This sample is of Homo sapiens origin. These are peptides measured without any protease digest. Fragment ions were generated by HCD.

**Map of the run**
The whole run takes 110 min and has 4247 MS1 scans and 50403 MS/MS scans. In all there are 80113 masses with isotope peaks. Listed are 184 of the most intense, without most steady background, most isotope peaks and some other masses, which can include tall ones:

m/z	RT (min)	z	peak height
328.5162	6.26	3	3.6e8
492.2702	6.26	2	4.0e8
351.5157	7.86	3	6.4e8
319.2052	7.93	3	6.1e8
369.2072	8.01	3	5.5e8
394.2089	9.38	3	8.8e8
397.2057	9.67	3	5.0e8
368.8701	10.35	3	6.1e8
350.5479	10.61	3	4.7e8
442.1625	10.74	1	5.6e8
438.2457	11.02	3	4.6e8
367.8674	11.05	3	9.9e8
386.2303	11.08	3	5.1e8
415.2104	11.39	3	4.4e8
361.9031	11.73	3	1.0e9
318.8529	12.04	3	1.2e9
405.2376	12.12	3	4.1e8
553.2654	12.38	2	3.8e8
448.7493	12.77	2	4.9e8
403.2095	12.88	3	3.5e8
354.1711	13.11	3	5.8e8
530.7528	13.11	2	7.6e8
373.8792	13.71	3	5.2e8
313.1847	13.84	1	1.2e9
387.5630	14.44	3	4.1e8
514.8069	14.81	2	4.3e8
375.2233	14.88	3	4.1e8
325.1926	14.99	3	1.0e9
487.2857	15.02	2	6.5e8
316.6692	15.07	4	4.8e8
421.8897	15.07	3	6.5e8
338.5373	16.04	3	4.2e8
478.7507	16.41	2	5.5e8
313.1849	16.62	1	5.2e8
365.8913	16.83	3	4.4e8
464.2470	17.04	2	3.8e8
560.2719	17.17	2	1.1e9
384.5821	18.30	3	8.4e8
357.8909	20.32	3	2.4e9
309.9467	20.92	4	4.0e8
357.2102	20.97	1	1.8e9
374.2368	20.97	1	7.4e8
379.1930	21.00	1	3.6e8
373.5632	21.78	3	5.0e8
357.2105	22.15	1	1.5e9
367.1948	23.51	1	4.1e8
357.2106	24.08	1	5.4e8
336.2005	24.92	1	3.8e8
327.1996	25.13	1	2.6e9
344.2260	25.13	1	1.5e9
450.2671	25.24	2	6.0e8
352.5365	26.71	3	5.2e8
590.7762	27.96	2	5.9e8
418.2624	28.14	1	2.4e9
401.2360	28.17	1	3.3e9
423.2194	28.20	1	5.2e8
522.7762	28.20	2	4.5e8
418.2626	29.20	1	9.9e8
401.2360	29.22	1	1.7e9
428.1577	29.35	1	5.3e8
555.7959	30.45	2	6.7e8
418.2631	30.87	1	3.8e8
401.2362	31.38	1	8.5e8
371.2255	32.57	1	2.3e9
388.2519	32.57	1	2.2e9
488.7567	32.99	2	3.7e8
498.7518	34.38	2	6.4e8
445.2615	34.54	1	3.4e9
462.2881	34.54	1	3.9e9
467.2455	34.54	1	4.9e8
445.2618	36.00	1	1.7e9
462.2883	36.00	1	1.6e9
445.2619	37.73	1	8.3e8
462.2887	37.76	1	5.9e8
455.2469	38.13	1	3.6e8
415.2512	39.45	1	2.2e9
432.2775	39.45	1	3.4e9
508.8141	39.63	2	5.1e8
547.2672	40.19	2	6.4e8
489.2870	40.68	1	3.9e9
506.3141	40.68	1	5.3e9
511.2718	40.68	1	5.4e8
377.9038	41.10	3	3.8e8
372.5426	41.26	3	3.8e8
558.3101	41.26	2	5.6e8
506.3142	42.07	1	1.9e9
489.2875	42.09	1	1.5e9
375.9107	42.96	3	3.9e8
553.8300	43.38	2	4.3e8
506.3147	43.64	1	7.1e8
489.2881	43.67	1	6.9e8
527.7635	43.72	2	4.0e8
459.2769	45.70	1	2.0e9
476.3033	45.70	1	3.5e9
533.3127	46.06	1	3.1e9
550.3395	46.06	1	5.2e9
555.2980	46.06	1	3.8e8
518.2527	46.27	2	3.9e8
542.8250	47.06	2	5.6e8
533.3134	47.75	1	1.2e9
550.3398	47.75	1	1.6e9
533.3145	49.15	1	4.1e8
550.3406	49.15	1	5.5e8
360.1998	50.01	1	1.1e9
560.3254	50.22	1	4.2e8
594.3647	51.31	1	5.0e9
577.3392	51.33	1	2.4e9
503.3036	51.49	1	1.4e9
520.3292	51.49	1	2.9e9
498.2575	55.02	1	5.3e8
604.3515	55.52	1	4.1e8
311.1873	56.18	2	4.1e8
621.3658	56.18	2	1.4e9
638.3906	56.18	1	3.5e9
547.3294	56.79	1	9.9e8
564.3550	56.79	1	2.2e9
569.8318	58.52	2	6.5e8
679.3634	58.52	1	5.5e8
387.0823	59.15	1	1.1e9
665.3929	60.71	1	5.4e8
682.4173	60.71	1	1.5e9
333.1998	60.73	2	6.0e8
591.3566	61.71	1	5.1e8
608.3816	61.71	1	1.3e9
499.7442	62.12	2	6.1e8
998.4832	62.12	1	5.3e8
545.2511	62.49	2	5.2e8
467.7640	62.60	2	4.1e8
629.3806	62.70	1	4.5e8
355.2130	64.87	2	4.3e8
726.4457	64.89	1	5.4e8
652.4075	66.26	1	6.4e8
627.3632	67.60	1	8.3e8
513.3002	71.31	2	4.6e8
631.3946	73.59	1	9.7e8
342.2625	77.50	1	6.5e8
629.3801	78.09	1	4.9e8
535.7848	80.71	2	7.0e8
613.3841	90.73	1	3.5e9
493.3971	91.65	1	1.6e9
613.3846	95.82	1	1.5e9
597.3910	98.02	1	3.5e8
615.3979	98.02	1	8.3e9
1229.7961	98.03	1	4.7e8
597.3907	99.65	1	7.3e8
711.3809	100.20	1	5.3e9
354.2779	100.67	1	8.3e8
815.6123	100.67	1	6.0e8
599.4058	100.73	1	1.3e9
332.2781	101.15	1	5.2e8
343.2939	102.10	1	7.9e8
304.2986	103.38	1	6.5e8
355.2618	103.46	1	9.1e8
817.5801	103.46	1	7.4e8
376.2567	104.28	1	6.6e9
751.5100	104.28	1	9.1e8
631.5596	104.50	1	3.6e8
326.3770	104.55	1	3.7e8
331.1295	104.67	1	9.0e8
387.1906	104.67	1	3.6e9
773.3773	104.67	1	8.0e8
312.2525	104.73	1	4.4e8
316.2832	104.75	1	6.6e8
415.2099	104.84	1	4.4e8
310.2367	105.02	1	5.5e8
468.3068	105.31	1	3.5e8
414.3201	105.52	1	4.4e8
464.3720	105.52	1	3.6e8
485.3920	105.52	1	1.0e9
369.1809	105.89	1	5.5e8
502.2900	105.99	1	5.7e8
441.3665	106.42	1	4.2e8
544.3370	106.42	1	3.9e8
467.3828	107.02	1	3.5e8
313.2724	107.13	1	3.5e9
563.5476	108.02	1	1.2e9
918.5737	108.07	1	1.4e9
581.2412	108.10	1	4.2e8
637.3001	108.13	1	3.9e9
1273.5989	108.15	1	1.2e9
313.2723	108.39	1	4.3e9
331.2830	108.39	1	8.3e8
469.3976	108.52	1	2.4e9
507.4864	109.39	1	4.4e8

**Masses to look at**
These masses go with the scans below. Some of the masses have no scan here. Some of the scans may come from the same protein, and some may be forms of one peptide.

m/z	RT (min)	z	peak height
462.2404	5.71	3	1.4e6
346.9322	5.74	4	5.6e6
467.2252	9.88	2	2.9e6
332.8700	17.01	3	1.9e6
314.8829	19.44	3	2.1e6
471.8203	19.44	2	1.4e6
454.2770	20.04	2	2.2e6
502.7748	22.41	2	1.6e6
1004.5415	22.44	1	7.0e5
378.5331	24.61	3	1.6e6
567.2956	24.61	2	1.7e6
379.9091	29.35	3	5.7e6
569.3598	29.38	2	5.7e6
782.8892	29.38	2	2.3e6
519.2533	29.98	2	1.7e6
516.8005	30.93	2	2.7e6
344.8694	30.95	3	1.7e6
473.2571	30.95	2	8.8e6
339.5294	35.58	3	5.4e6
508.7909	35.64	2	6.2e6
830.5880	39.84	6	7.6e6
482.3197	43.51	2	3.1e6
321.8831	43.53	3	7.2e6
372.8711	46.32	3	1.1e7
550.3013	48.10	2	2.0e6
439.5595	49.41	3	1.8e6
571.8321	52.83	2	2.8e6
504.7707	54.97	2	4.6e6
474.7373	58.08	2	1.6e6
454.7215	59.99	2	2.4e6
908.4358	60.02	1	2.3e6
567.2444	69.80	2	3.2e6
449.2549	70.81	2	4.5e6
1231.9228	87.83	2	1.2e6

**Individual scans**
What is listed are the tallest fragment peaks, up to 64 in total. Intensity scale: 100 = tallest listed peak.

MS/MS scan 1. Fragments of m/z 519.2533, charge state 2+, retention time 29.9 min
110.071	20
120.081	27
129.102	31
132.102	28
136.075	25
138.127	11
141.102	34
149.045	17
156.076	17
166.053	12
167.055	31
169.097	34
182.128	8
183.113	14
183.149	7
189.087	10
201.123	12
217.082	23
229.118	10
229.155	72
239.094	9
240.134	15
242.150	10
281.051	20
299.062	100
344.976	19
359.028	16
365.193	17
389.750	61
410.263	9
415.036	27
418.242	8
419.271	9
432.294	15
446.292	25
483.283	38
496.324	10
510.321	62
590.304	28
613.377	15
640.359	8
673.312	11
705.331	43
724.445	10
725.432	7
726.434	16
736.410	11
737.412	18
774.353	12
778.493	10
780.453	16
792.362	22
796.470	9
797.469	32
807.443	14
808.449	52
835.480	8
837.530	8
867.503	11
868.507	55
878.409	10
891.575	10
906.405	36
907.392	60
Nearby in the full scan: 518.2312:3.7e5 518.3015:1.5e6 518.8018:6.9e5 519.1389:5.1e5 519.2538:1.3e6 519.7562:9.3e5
Marked peaks:
132.102 y1
673.312 y6
365.193 b3
590.304 b5
705.331 b6
792.362 b7
906.405 b8
229.118 y2-NH3
774.353 b7-H2O
878.409 a8
Top hit: (pyro)-QPRPQDSNL
Match probability: 90%

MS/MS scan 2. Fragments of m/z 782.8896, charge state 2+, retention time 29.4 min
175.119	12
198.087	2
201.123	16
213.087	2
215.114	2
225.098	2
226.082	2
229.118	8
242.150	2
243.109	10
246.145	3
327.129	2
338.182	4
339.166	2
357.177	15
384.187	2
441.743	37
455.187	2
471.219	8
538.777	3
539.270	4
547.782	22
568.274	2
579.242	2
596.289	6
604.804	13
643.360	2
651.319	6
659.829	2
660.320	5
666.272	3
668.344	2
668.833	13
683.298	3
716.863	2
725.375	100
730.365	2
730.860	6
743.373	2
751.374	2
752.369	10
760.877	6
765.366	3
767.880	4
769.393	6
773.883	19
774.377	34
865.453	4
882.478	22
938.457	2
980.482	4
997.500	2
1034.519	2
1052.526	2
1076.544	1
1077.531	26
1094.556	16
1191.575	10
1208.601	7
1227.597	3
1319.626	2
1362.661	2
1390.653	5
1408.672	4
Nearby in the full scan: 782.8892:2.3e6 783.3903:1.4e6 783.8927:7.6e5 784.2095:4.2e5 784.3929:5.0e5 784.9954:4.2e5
Marked peaks:
175.119 y1
338.182 y2
668.344 y5
769.393 y6
882.478 y7
441.743 y7++
997.500 y8
1094.556 y9
547.782 y9++
1208.601 y10
604.804 y10++
668.833 y11++
725.375 y12++
229.118 b2
357.177 b3
471.219 b4
568.274 b5
683.298 b6
1227.597 b11
1390.653 b12
651.319 y5-NH3
752.369 y6-NH3
865.453 y7-NH3
980.482 y8-NH3
1076.544 y9-H2O
1077.531 y9-NH3
538.777 y9-H2O++
539.270 y9-NH3++
1191.575 y10-NH3
596.289 y10-NH3++
1319.626 y11-NH3
659.829 y11-H2O++
660.320 y11-NH3++
716.863 y12-NH3++
339.166 b3-H2O
666.272 b6-NH3
201.123 a2
1362.661 a12
773.883 precursor-H2O++
774.377 precursor-NH3++
213.087 internal-PD
215.114 internal-QN-CO
242.150 internal-IQ
243.109 internal-QN
327.129 internal-NPD
455.187 internal-QNPD
Top hit: DIQNPDITSSRYR
Match probability: 99%

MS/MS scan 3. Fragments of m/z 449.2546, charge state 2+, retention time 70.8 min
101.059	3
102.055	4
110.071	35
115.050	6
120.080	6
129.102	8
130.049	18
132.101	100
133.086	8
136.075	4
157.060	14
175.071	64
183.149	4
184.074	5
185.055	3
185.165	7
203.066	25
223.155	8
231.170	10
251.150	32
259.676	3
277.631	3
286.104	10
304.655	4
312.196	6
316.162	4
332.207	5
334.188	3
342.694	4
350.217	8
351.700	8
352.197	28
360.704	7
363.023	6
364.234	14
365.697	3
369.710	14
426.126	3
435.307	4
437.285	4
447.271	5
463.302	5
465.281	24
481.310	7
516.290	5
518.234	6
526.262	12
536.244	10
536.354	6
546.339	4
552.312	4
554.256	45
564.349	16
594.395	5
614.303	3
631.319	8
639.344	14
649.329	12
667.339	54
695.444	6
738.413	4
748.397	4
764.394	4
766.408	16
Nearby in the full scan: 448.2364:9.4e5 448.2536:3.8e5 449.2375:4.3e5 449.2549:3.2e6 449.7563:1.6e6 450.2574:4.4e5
Marked peaks: none made
Top hit: unassigned

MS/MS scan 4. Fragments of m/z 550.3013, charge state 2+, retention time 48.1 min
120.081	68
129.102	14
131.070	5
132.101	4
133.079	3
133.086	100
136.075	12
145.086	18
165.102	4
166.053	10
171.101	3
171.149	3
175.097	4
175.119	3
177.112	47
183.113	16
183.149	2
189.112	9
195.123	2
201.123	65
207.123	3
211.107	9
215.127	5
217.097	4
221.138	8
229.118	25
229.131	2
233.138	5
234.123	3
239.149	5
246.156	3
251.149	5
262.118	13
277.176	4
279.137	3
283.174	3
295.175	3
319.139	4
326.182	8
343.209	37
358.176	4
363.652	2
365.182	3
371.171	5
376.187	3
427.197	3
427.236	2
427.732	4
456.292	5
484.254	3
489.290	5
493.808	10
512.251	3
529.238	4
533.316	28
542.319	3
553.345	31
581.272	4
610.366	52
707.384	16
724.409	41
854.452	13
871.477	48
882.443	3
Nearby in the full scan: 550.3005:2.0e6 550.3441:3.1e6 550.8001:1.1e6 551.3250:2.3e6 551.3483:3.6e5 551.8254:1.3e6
Marked peaks:
246.156 y2
343.209 y3
456.292 y4
553.345 y5
277.176 y5++
610.366 y6
724.409 y7
871.477 y8
229.118 b2
376.187 b3
229.131 y2-NH3
326.182 y3-NH3
707.384 y7-NH3
427.732 y8-NH3++
211.107 b2-H2O
358.176 b3-H2O
529.238 b5-H2O
201.123 a2
234.123 internal-FN-CO
262.118 internal-FN
319.139 internal-FNG
120.081 imm(F)
Top hit: EVFNGPLPRA
Match probability: 90%

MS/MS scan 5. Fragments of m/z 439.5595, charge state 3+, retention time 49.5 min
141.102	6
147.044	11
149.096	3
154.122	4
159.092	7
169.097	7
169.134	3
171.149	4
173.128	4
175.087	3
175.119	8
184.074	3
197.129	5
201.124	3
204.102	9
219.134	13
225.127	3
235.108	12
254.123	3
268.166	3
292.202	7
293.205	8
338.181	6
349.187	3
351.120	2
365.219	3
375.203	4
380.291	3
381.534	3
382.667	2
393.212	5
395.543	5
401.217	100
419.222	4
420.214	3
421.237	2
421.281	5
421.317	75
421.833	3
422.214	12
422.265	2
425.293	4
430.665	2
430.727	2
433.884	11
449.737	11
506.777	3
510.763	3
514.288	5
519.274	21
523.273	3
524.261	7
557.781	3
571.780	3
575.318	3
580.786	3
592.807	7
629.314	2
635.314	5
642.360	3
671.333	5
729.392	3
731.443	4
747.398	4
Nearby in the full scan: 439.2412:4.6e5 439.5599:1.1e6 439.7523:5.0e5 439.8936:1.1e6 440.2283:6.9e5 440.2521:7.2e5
Marked peaks:
175.119 y1
338.181 y2
524.261 y3
671.333 y4
449.737 y6++
401.217 y8+++
571.780 b8++
254.123 y3-NH3++
519.274 y7-NH3++
592.807 y8-NH3++
629.314 b5-NH3
235.108 a2
433.884 precursor-NH3+++
159.092 imm(W)
Top hit: DFRARFWYR
Match probability: 99%

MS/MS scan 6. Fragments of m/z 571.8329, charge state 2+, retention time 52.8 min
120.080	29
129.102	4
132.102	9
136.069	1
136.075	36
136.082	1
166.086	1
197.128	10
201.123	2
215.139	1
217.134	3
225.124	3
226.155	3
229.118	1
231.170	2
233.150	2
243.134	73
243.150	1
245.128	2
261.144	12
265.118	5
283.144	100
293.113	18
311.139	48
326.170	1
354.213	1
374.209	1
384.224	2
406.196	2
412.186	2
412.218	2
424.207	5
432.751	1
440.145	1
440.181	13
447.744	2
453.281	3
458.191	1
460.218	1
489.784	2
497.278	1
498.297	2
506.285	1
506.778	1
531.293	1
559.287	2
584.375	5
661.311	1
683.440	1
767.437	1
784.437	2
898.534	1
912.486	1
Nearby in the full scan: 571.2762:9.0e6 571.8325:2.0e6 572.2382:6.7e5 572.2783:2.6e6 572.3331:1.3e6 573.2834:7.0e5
Marked peaks:
132.102 y1
231.170 y2
584.375 y5
683.440 y6
898.534 y8
498.297 y9++
245.128 b2
460.218 b4
559.287 b5
784.437 b7
912.486 b8
506.285 b9++
489.784 y9-NH3++
447.744 b8-H2O++
497.278 b9-H2O++
217.134 a2
531.293 a5
120.080 imm(F)
Top hit: FPSQVPKQVL
Match probability: 99%

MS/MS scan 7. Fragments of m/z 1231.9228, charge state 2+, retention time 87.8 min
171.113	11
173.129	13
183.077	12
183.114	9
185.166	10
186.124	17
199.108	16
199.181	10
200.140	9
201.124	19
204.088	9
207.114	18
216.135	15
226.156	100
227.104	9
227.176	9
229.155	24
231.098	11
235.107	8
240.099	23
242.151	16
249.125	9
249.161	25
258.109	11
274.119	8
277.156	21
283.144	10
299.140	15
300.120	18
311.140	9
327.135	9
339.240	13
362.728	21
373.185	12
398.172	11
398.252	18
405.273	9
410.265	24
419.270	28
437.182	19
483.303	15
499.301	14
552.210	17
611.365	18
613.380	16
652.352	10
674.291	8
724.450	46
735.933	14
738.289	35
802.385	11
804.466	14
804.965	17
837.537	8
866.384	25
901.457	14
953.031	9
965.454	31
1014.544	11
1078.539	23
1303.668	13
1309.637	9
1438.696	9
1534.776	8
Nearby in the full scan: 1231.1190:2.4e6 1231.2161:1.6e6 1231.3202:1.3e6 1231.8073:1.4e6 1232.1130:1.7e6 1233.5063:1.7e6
Marked peaks: none made
Top hit: no peptide assigned

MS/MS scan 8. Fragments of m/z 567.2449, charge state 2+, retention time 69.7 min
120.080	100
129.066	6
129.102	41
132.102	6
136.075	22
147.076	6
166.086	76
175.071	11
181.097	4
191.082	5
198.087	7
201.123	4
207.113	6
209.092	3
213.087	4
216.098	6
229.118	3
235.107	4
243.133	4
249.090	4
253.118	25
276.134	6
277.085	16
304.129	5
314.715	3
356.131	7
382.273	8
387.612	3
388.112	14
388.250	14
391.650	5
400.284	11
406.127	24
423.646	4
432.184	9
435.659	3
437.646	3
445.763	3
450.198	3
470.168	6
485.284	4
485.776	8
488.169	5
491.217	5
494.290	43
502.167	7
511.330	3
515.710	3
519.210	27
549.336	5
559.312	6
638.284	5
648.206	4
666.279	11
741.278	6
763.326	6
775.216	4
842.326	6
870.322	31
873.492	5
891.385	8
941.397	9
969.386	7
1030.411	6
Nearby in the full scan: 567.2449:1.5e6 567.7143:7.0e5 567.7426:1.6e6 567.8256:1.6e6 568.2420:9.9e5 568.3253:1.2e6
Marked peaks:
166.086 y1
253.118 y2
277.085 b2
406.127 b3
519.210 b4
666.279 b5
235.107 y2-H2O
450.198 y4-H2O
213.087 b2-CH4SO
249.090 a2
491.217 a4
638.284 a5
147.076 internal-SS-CO
175.071 internal-SS
198.087 internal-QS-H2O
216.098 internal-QS
243.133 internal-EL
276.134 internal-FQ
120.080 imm(F)
Top hit: M(ox)EELFQSSF
Match probability: 99%

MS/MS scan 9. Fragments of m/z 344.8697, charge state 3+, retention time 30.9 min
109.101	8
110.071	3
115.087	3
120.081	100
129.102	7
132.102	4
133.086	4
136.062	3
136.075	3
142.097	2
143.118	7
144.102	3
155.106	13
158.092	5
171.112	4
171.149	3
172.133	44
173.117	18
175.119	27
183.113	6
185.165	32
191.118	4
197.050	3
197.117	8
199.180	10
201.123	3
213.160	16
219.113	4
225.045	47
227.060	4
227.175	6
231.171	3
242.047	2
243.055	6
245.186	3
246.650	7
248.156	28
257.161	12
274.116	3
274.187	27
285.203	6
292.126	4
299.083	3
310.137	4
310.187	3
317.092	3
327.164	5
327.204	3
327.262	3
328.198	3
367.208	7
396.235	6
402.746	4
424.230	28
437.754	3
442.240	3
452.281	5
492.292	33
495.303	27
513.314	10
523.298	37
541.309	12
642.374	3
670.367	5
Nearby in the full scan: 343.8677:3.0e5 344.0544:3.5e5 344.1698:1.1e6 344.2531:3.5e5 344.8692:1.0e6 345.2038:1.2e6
Marked peaks:
175.119 y1
274.187 y2
173.117 y3++
492.292 y4
246.650 y4++
402.746 y7++
452.281 y8++
442.240 b4
541.309 b5
158.092 y1-NH3
257.161 y2-NH3
328.198 y3-NH3
367.208 b3-H2O
424.230 b4-H2O
523.298 b5-H2O
670.367 b6-H2O
201.123 a2
513.314 a5
143.118 internal-AV-CO
171.112 internal-AV
191.118 internal-FA-CO
219.113 internal-FA
120.081 imm(F)
Top hit: EVRGVFAVR
Match probability: 99%

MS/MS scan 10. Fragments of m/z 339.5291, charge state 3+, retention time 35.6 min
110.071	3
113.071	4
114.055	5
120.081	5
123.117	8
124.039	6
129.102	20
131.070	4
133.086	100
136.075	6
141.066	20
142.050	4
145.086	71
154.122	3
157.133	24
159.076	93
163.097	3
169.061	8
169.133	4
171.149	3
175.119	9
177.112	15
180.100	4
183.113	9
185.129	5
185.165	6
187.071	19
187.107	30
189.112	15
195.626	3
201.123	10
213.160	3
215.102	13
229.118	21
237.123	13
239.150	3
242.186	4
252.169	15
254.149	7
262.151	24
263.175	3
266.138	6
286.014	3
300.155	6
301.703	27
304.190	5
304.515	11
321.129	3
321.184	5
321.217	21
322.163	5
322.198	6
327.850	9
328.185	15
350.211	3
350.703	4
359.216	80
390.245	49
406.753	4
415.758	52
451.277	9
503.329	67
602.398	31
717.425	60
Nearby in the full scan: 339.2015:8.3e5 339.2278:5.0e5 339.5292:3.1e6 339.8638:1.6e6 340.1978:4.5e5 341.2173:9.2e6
Marked peaks:
175.119 y1
262.151 y2
390.245 y3
195.626 y3++
503.329 y4
252.169 y4++
602.398 y5
301.703 y5++
717.425 y6
359.216 y6++
415.758 y7++
451.277 y8++
187.071 b2
300.155 b3
350.211 y6-H2O++
350.703 y6-NH3++
406.753 y7-H2O++
169.061 b2-H2O
159.076 a2
157.133 internal-AI-CO
185.129 internal-AI
185.165 internal-VL-CO
187.107 internal-DV-CO
201.123 internal-ID-CO
213.160 internal-VL
215.102 internal-DV
229.118 internal-ID
242.186 internal-LK
328.185 internal-IDV
Top hit: DAIDVLKSR
Match probability: 99%

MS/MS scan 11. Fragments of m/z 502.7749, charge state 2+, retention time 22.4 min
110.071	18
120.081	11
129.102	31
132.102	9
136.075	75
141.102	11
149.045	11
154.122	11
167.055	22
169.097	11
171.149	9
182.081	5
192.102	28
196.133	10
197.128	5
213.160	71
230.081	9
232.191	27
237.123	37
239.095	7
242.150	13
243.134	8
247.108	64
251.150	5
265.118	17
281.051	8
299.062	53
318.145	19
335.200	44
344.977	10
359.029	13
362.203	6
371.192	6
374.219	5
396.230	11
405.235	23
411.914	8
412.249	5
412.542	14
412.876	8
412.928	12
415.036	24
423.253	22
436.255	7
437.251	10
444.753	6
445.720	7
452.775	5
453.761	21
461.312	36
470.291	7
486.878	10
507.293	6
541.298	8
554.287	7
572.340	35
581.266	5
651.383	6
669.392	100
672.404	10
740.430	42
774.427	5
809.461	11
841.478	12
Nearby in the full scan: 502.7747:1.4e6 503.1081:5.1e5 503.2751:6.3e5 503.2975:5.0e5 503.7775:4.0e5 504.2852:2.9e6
Marked peaks:
362.203 y3
572.340 y5
669.392 y6
335.200 y6++
740.430 y7
841.478 y8
265.118 b2
129.102 y1-H2O
651.383 y6-H2O
247.108 b2-H2O
318.145 b3-H2O
237.123 a2
436.255 internal-PPLQ
136.075 imm(Y)
Top hit: YTAPPLQSK
Match probability: 99%

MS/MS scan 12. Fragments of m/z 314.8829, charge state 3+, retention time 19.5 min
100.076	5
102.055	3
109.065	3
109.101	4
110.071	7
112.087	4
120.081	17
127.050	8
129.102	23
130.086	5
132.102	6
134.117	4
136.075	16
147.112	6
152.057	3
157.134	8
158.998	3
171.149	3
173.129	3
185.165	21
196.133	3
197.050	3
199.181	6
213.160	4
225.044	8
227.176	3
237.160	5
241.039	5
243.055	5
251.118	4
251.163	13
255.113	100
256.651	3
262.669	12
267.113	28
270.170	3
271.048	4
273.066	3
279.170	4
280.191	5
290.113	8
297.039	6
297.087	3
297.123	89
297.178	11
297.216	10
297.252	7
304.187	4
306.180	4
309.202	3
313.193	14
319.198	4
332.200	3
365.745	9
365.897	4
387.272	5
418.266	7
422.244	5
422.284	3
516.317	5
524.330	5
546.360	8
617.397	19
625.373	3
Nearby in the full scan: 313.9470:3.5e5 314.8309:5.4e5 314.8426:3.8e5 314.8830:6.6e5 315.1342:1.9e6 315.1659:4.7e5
Marked peaks:
147.112 y1
319.198 y3
418.266 y4
546.360 y5
617.397 y6
309.202 y6++
365.745 y7++
422.284 y8++
213.160 b2
129.102 y1-H2O
130.086 y1-NH3
185.165 a2
Top hit: VIIAKVTAK
Match probability: 90%

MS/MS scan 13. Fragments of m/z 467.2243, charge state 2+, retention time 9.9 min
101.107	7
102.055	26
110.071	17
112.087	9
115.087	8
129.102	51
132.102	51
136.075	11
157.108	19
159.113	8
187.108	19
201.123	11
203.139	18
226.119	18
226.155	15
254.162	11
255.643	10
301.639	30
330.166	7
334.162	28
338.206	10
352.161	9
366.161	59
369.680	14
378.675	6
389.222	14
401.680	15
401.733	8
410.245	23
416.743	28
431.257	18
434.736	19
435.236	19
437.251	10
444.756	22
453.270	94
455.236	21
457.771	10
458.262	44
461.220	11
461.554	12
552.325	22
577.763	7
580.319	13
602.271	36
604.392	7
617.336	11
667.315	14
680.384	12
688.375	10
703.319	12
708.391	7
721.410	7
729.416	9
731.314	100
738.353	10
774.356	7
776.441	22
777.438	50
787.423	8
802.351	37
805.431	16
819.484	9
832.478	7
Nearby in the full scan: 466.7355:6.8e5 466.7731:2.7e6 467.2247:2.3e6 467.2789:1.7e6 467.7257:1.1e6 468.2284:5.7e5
Marked peaks:
132.102 y1
203.139 y2
254.162 b2
455.236 b5
602.271 b6
301.639 b6++
731.314 b7
366.161 b7++
802.351 b8
401.680 b8++
667.315 b7-CH4SO
738.353 b8-CH4SO
703.319 a7
774.356 a8
102.055 imm(E)
112.087 imm(R-NH3)
Top hit: RPSGGM(ox)EAL
Match probability: 98%

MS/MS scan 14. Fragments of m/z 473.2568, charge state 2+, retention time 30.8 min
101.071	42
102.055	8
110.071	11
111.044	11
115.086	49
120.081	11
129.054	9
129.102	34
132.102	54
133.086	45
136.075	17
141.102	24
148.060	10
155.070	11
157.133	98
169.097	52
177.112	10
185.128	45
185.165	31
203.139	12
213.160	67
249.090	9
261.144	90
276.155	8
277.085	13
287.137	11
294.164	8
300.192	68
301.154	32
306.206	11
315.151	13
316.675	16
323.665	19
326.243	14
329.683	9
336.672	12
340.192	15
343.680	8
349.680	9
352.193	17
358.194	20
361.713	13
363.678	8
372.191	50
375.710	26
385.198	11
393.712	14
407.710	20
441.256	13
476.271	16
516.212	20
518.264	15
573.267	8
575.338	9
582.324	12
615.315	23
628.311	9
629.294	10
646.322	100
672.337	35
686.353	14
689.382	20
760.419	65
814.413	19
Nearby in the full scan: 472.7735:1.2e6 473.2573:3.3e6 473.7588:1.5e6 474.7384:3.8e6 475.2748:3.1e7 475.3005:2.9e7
Marked peaks:
132.102 y1
203.139 y2
300.192 y3
277.085 b2
518.264 b4
646.322 b5
323.665 b5++
372.191 b6++
814.413 b7
407.710 b7++
185.128 y2-H2O
582.324 b5-CH4SO
628.311 b5-H2O
629.294 b5-NH3
315.151 b5-NH3++
363.678 b6-NH3++
249.090 a2
441.256 precursor-CH4SO++
101.071 imm(Q)
102.055 imm(E)
Top hit: M(ox)EKIQPAL
Match probability: 99%

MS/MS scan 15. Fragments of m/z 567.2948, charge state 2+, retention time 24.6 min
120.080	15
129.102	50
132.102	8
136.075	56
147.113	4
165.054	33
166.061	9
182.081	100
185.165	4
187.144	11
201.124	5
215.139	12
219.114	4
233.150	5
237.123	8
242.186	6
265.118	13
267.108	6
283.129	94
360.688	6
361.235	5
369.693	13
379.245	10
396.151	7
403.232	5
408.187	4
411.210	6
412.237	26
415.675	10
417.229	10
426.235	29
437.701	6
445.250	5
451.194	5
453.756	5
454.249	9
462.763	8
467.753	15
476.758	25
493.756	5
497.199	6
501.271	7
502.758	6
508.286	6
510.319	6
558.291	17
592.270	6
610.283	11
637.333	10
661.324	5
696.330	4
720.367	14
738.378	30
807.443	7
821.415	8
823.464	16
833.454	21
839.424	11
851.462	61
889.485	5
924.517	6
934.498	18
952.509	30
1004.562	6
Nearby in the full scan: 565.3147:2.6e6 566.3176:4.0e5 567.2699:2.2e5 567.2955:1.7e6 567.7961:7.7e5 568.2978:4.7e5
Marked peaks:
182.081 y1
283.129 y2
242.186 b2
379.245 b3
508.286 b4
637.333 b5
738.378 b6
369.693 b6++
851.462 b7
426.235 b7++
952.509 b8
476.758 b8++
265.118 y2-H2O
437.701 y7-H2O++
361.235 b3-H2O
720.367 b6-H2O
360.688 b6-H2O++
833.454 b7-H2O
417.229 b7-H2O++
934.498 b8-H2O
467.753 b8-H2O++
823.464 a7
924.517 a8
558.291 precursor-H2O++
187.144 internal-TL-CO
215.139 internal-TL
267.108 internal-HE
396.151 internal-HEE
497.199 internal-HEET
136.075 imm(Y)
Top hit: KLHEETLTY
Match probability: 99%

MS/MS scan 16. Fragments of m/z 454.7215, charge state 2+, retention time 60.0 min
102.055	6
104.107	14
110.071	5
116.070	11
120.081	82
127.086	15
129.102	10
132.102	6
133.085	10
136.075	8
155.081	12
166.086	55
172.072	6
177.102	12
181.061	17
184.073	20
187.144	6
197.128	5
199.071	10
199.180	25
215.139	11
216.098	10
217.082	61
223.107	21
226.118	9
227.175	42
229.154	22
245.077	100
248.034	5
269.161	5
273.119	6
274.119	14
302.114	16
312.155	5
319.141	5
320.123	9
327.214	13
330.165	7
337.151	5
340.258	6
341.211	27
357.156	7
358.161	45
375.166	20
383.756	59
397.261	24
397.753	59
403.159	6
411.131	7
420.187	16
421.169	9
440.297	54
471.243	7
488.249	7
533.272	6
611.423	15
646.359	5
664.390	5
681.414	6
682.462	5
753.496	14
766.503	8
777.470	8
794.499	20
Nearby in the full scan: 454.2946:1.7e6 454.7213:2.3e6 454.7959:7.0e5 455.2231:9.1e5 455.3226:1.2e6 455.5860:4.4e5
Marked peaks:
166.086 y1
223.107 y2
337.151 y3
245.077 b2
358.161 b3
471.243 b4
319.141 y3-H2O
320.123 y3-NH3
420.187 y4-H2O
421.169 y4-NH3
533.272 y5-H2O
646.359 y6-H2O
217.082 a2
330.165 a3
273.119 internal-TNG
102.055 imm(E)
120.081 imm(F)
Top hit: DEIITNGF
Match probability: 99%

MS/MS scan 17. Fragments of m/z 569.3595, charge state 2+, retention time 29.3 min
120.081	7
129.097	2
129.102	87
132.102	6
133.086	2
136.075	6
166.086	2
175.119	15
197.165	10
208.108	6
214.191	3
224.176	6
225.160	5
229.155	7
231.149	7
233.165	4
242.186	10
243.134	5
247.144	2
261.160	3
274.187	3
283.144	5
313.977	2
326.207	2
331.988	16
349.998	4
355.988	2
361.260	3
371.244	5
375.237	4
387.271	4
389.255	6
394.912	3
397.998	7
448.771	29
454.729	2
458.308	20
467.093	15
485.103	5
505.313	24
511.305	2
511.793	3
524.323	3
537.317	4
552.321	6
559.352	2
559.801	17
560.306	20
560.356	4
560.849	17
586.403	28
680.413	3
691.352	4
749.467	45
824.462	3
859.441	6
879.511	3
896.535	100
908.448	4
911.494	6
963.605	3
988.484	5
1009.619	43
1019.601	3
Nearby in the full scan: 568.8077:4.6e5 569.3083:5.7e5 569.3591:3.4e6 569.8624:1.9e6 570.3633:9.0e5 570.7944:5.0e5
Marked peaks:
175.119 y1
274.187 y2
387.271 y3
458.308 y4
586.403 y5
749.467 y6
375.237 y6++
896.535 y7
448.771 y7++
1009.619 y8
505.313 y8++
242.186 b2
389.255 b3
552.321 b4
680.413 b5
963.605 b8
879.511 y7-NH3
224.176 b2-H2O
225.160 b2-NH3
371.244 b3-H2O
214.191 a2
361.260 a3
524.323 a4
560.356 precursor-H2O++
560.849 precursor-NH3++
233.165 internal-LF-CO
261.160 internal-LF
120.081 imm(F)
136.075 imm(Y)
Top hit: KLFYKAIVR
Match probability: 99%

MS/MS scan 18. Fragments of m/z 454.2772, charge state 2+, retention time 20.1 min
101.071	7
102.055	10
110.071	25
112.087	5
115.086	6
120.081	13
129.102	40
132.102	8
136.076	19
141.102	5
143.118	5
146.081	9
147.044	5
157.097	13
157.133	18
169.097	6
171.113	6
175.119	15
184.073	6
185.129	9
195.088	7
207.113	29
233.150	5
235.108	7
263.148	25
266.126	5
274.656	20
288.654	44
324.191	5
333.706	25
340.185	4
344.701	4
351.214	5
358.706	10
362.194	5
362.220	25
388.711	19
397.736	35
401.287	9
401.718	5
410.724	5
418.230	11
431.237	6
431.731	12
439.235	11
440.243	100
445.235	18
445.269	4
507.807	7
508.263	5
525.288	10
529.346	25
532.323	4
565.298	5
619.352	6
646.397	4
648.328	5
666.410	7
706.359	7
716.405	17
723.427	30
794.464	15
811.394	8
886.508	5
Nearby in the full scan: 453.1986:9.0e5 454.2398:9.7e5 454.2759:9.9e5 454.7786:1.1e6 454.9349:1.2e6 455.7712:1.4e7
Marked peaks:
175.119 y1
401.287 y3
529.346 y4
666.410 y5
333.706 y5++
723.427 y6
362.220 y6++
794.464 y7
397.736 y7++
185.129 b2
716.405 b7-NH3
358.706 b7-NH3++
157.133 a2
445.269 precursor-H2O++
266.126 internal-AGH
101.071 imm(Q)
110.071 imm(H)
112.087 imm(R-NH3)
Top hit: LAGHQLIR
Match probability: 98%

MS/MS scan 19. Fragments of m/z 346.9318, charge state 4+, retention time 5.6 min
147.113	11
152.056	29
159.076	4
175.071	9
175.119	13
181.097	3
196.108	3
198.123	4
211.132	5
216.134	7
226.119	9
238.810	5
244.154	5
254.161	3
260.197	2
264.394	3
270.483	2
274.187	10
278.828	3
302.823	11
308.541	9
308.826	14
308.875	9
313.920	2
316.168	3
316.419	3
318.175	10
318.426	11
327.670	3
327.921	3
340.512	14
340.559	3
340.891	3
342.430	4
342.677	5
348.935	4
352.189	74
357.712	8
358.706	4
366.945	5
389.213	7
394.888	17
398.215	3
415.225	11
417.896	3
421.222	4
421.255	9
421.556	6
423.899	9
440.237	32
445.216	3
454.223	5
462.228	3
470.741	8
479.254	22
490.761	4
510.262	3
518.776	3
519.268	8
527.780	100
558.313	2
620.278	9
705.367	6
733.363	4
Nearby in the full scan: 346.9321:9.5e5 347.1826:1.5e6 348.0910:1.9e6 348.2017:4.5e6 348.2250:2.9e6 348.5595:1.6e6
Marked peaks:
175.119 y1
274.187 y2
421.255 y3
211.132 y3++
558.313 y4
357.712 y5++
238.810 y5+++
415.225 y6++
479.254 y7++
527.780 y8++
352.189 y8+++
264.394 y8++++
394.888 y9+++
423.899 y10+++
318.175 y10++++
470.741 y7-NH3++
518.776 y8-H2O++
519.268 y8-NH3++
175.071 a2
342.430 precursor-H2O++++
342.677 precursor-NH3++++
198.123 internal-PQ-CO
216.134 internal-SK
226.119 internal-PQ
318.426 y10++++ isotope
Top hit: DSKPQDRHFVR
Match probability: 99%

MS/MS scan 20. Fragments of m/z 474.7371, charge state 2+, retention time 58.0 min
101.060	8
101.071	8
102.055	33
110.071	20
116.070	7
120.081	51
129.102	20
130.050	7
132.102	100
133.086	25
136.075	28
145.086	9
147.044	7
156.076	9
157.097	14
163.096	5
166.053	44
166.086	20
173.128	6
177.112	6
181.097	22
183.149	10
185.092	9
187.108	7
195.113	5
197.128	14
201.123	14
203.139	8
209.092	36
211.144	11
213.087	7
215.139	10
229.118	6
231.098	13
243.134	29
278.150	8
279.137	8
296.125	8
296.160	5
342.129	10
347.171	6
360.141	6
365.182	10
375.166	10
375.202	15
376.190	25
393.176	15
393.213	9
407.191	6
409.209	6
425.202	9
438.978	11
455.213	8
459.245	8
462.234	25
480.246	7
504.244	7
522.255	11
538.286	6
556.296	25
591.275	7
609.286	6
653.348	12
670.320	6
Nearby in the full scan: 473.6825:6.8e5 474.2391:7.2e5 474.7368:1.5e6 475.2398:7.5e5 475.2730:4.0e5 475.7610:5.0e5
Marked peaks:
132.102 y1
459.245 y4
556.296 y5
653.348 y6
209.092 b2
296.125 b3
393.176 b4
243.134 y2-H2O
538.286 y5-H2O
375.166 b4-H2O
670.320 b7-H2O
181.097 a2
365.182 a4
278.150 internal-PPT-H2O
296.160 internal-PPT
393.213 internal-PPPT
425.202 internal-PPTE
522.255 internal-PPPTE
101.071 imm(Q)
102.055 imm(E)
Top hit: (pyro)-QPSPPPTEL
Match probability: 99%

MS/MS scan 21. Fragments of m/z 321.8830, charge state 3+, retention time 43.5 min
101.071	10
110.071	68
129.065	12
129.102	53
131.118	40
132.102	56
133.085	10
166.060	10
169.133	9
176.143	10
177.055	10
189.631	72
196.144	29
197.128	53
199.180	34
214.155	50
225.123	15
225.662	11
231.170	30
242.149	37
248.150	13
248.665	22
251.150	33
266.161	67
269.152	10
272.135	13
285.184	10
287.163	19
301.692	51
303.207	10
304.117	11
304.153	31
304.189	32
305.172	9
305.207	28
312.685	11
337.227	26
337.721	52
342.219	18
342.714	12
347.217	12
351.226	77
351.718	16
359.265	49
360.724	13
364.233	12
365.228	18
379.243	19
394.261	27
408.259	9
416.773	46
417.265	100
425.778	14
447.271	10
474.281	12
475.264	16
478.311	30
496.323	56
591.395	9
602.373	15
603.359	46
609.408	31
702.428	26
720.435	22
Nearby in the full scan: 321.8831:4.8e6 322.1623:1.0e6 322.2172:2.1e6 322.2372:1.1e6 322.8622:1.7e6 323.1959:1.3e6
Marked peaks:
132.102 y1
231.170 y2
359.265 y3
496.323 y4
248.665 y4++
609.408 y5
305.207 y5++
425.778 y7++
242.149 b2
416.773 b7++
478.311 y4-H2O
417.265 y7-NH3++
225.123 b2-NH3
408.259 b7-NH3++
214.155 a2
364.233 internal-IIH
365.228 internal-HKV
379.243 internal-IHK
101.071 imm(Q)
110.071 imm(H)
Top hit: LQIIHKVL
Match probability: 99%

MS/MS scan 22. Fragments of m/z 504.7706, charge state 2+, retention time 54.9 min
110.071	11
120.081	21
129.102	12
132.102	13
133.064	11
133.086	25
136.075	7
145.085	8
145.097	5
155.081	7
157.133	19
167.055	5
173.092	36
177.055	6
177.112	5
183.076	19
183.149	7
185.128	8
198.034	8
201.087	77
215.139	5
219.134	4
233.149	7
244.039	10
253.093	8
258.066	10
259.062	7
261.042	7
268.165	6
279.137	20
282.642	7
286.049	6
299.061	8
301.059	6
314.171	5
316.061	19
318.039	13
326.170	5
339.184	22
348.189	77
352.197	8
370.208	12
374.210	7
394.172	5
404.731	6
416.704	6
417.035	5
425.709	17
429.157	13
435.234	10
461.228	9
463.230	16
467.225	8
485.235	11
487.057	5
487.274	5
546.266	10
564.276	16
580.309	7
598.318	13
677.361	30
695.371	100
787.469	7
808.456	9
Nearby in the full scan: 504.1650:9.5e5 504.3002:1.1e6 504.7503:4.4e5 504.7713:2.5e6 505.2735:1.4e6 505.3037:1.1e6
Marked peaks:
132.102 y1
233.149 y2
370.208 y3
485.235 y4
598.318 y5
695.371 y6
348.189 y6++
808.456 y7
404.731 y7++
201.087 b2
314.171 b3
215.139 y2-H2O
352.197 y3-H2O
467.225 y4-H2O
580.309 y5-H2O
677.361 y6-H2O
339.184 y6-H2O++
183.076 b2-H2O
173.092 a2
157.133 internal-AL-CO
185.128 internal-AL
253.093 internal-DH
326.170 internal-PLD
463.230 internal-PLDH
564.276 internal-PLDHT
110.071 imm(H)
Top hit: EALPLDHTL
Match probability: 99%

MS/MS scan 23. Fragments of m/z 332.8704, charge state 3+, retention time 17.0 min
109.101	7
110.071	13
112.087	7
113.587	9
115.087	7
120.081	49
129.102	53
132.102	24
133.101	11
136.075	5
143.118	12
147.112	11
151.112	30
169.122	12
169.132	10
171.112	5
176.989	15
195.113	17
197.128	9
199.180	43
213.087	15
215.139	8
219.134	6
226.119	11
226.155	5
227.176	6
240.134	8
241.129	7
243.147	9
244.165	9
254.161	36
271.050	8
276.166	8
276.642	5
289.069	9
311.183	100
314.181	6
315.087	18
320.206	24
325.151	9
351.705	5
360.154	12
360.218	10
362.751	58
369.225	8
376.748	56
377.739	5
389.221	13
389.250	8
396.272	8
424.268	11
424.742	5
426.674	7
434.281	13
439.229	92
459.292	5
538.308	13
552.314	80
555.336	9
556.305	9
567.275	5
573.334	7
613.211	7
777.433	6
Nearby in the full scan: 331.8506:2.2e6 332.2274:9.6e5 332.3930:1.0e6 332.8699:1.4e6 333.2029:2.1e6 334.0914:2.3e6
Marked peaks:
132.102 y1
459.292 y4
573.334 y5
254.161 b2
311.183 b3
424.268 b4
538.308 b5
369.225 b7++
556.305 y5-NH3
360.218 b7-H2O++
424.742 b8-NH3++
396.272 a4
314.181 internal-NKA
112.087 imm(R-NH3)
Top hit: RPGLNKAQL
Match probability: 99%

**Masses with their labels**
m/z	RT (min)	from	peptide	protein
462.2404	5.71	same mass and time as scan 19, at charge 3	DSKPQDRHFVR	CDKAL1
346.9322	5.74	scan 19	DSKPQDRHFVR	CDKAL1
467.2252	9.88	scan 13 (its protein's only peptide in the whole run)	RPSGGM(ox)EAL	ZNF512B (rests on one peptide)
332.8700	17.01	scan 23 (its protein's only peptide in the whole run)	RPGLNKAQL	SAP30 (rests on one peptide)
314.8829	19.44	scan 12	VIIAKVTAK	APOOL
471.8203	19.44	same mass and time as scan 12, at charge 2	VIIAKVTAK	APOOL
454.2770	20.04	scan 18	LAGHQLIR	PRKDC
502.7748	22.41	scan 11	YTAPPLQSK	APOOL
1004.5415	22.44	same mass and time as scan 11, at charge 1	YTAPPLQSK	APOOL
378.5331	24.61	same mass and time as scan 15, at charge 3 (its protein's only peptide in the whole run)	KLHEETLTY	TFCP2L1 (rests on one peptide)
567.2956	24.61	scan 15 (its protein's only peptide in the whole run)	KLHEETLTY	TFCP2L1 (rests on one peptide)
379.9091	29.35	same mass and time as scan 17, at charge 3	KLFYKAIVR	TNRC18 (or a close relative)
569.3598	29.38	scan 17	KLFYKAIVR	TNRC18 (or a close relative)
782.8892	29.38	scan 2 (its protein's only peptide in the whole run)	DIQNPDITSSRYR	WAS (rests on one peptide)
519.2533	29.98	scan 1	(pyro)-QPRPQDSNL	PHF8
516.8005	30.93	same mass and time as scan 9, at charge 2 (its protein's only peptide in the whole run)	EVRGVFAVR	ARSA (rests on one peptide)
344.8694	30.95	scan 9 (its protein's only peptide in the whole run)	EVRGVFAVR	ARSA (rests on one peptide)
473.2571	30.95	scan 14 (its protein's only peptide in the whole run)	M(ox)EKIQPAL	PFDN5 (rests on one peptide)
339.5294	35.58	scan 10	DAIDVLKSR	PRKDC
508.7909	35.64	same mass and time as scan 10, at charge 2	DAIDVLKSR	PRKDC
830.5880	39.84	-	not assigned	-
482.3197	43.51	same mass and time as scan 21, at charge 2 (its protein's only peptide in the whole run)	LQIIHKVL	CPED1 (rests on one peptide)
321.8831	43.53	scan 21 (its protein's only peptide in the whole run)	LQIIHKVL	CPED1 (rests on one peptide)
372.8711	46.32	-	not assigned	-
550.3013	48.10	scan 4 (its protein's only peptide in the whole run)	EVFNGPLPRA	SCYL1 (rests on one peptide)
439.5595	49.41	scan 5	DFRARFWYR	CSTF1
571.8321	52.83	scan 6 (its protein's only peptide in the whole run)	FPSQVPKQVL	PLEKHG4B (rests on one peptide)
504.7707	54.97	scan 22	EALPLDHTL	ZFAND1
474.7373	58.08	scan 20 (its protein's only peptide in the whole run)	(pyro)-QPSPPPTEL	GPR157 (rests on one peptide)
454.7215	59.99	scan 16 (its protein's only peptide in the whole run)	DEIITNGF	SIRT1 (rests on one peptide)
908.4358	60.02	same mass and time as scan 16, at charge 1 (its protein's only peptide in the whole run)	DEIITNGF	SIRT1 (rests on one peptide)
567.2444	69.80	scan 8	M(ox)EELFQSSF	PRKDC
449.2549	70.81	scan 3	not assigned	-
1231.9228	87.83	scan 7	not assigned	-

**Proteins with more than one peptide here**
- Scans 8, 10 and 18: 3 peptides of DNA-dependent protein kinase catalytic subunit (PRKDC, P78527). These scans cover residues 29-36, 1774-1782 and 1846-1854 of its 4128 residues.
- Scans 11 and 12: 2 peptides of MICOS complex subunit MIC27 (APOOL, Q6UXV4). These scans cover residues 44-52 and 158-166 of its 268 residues.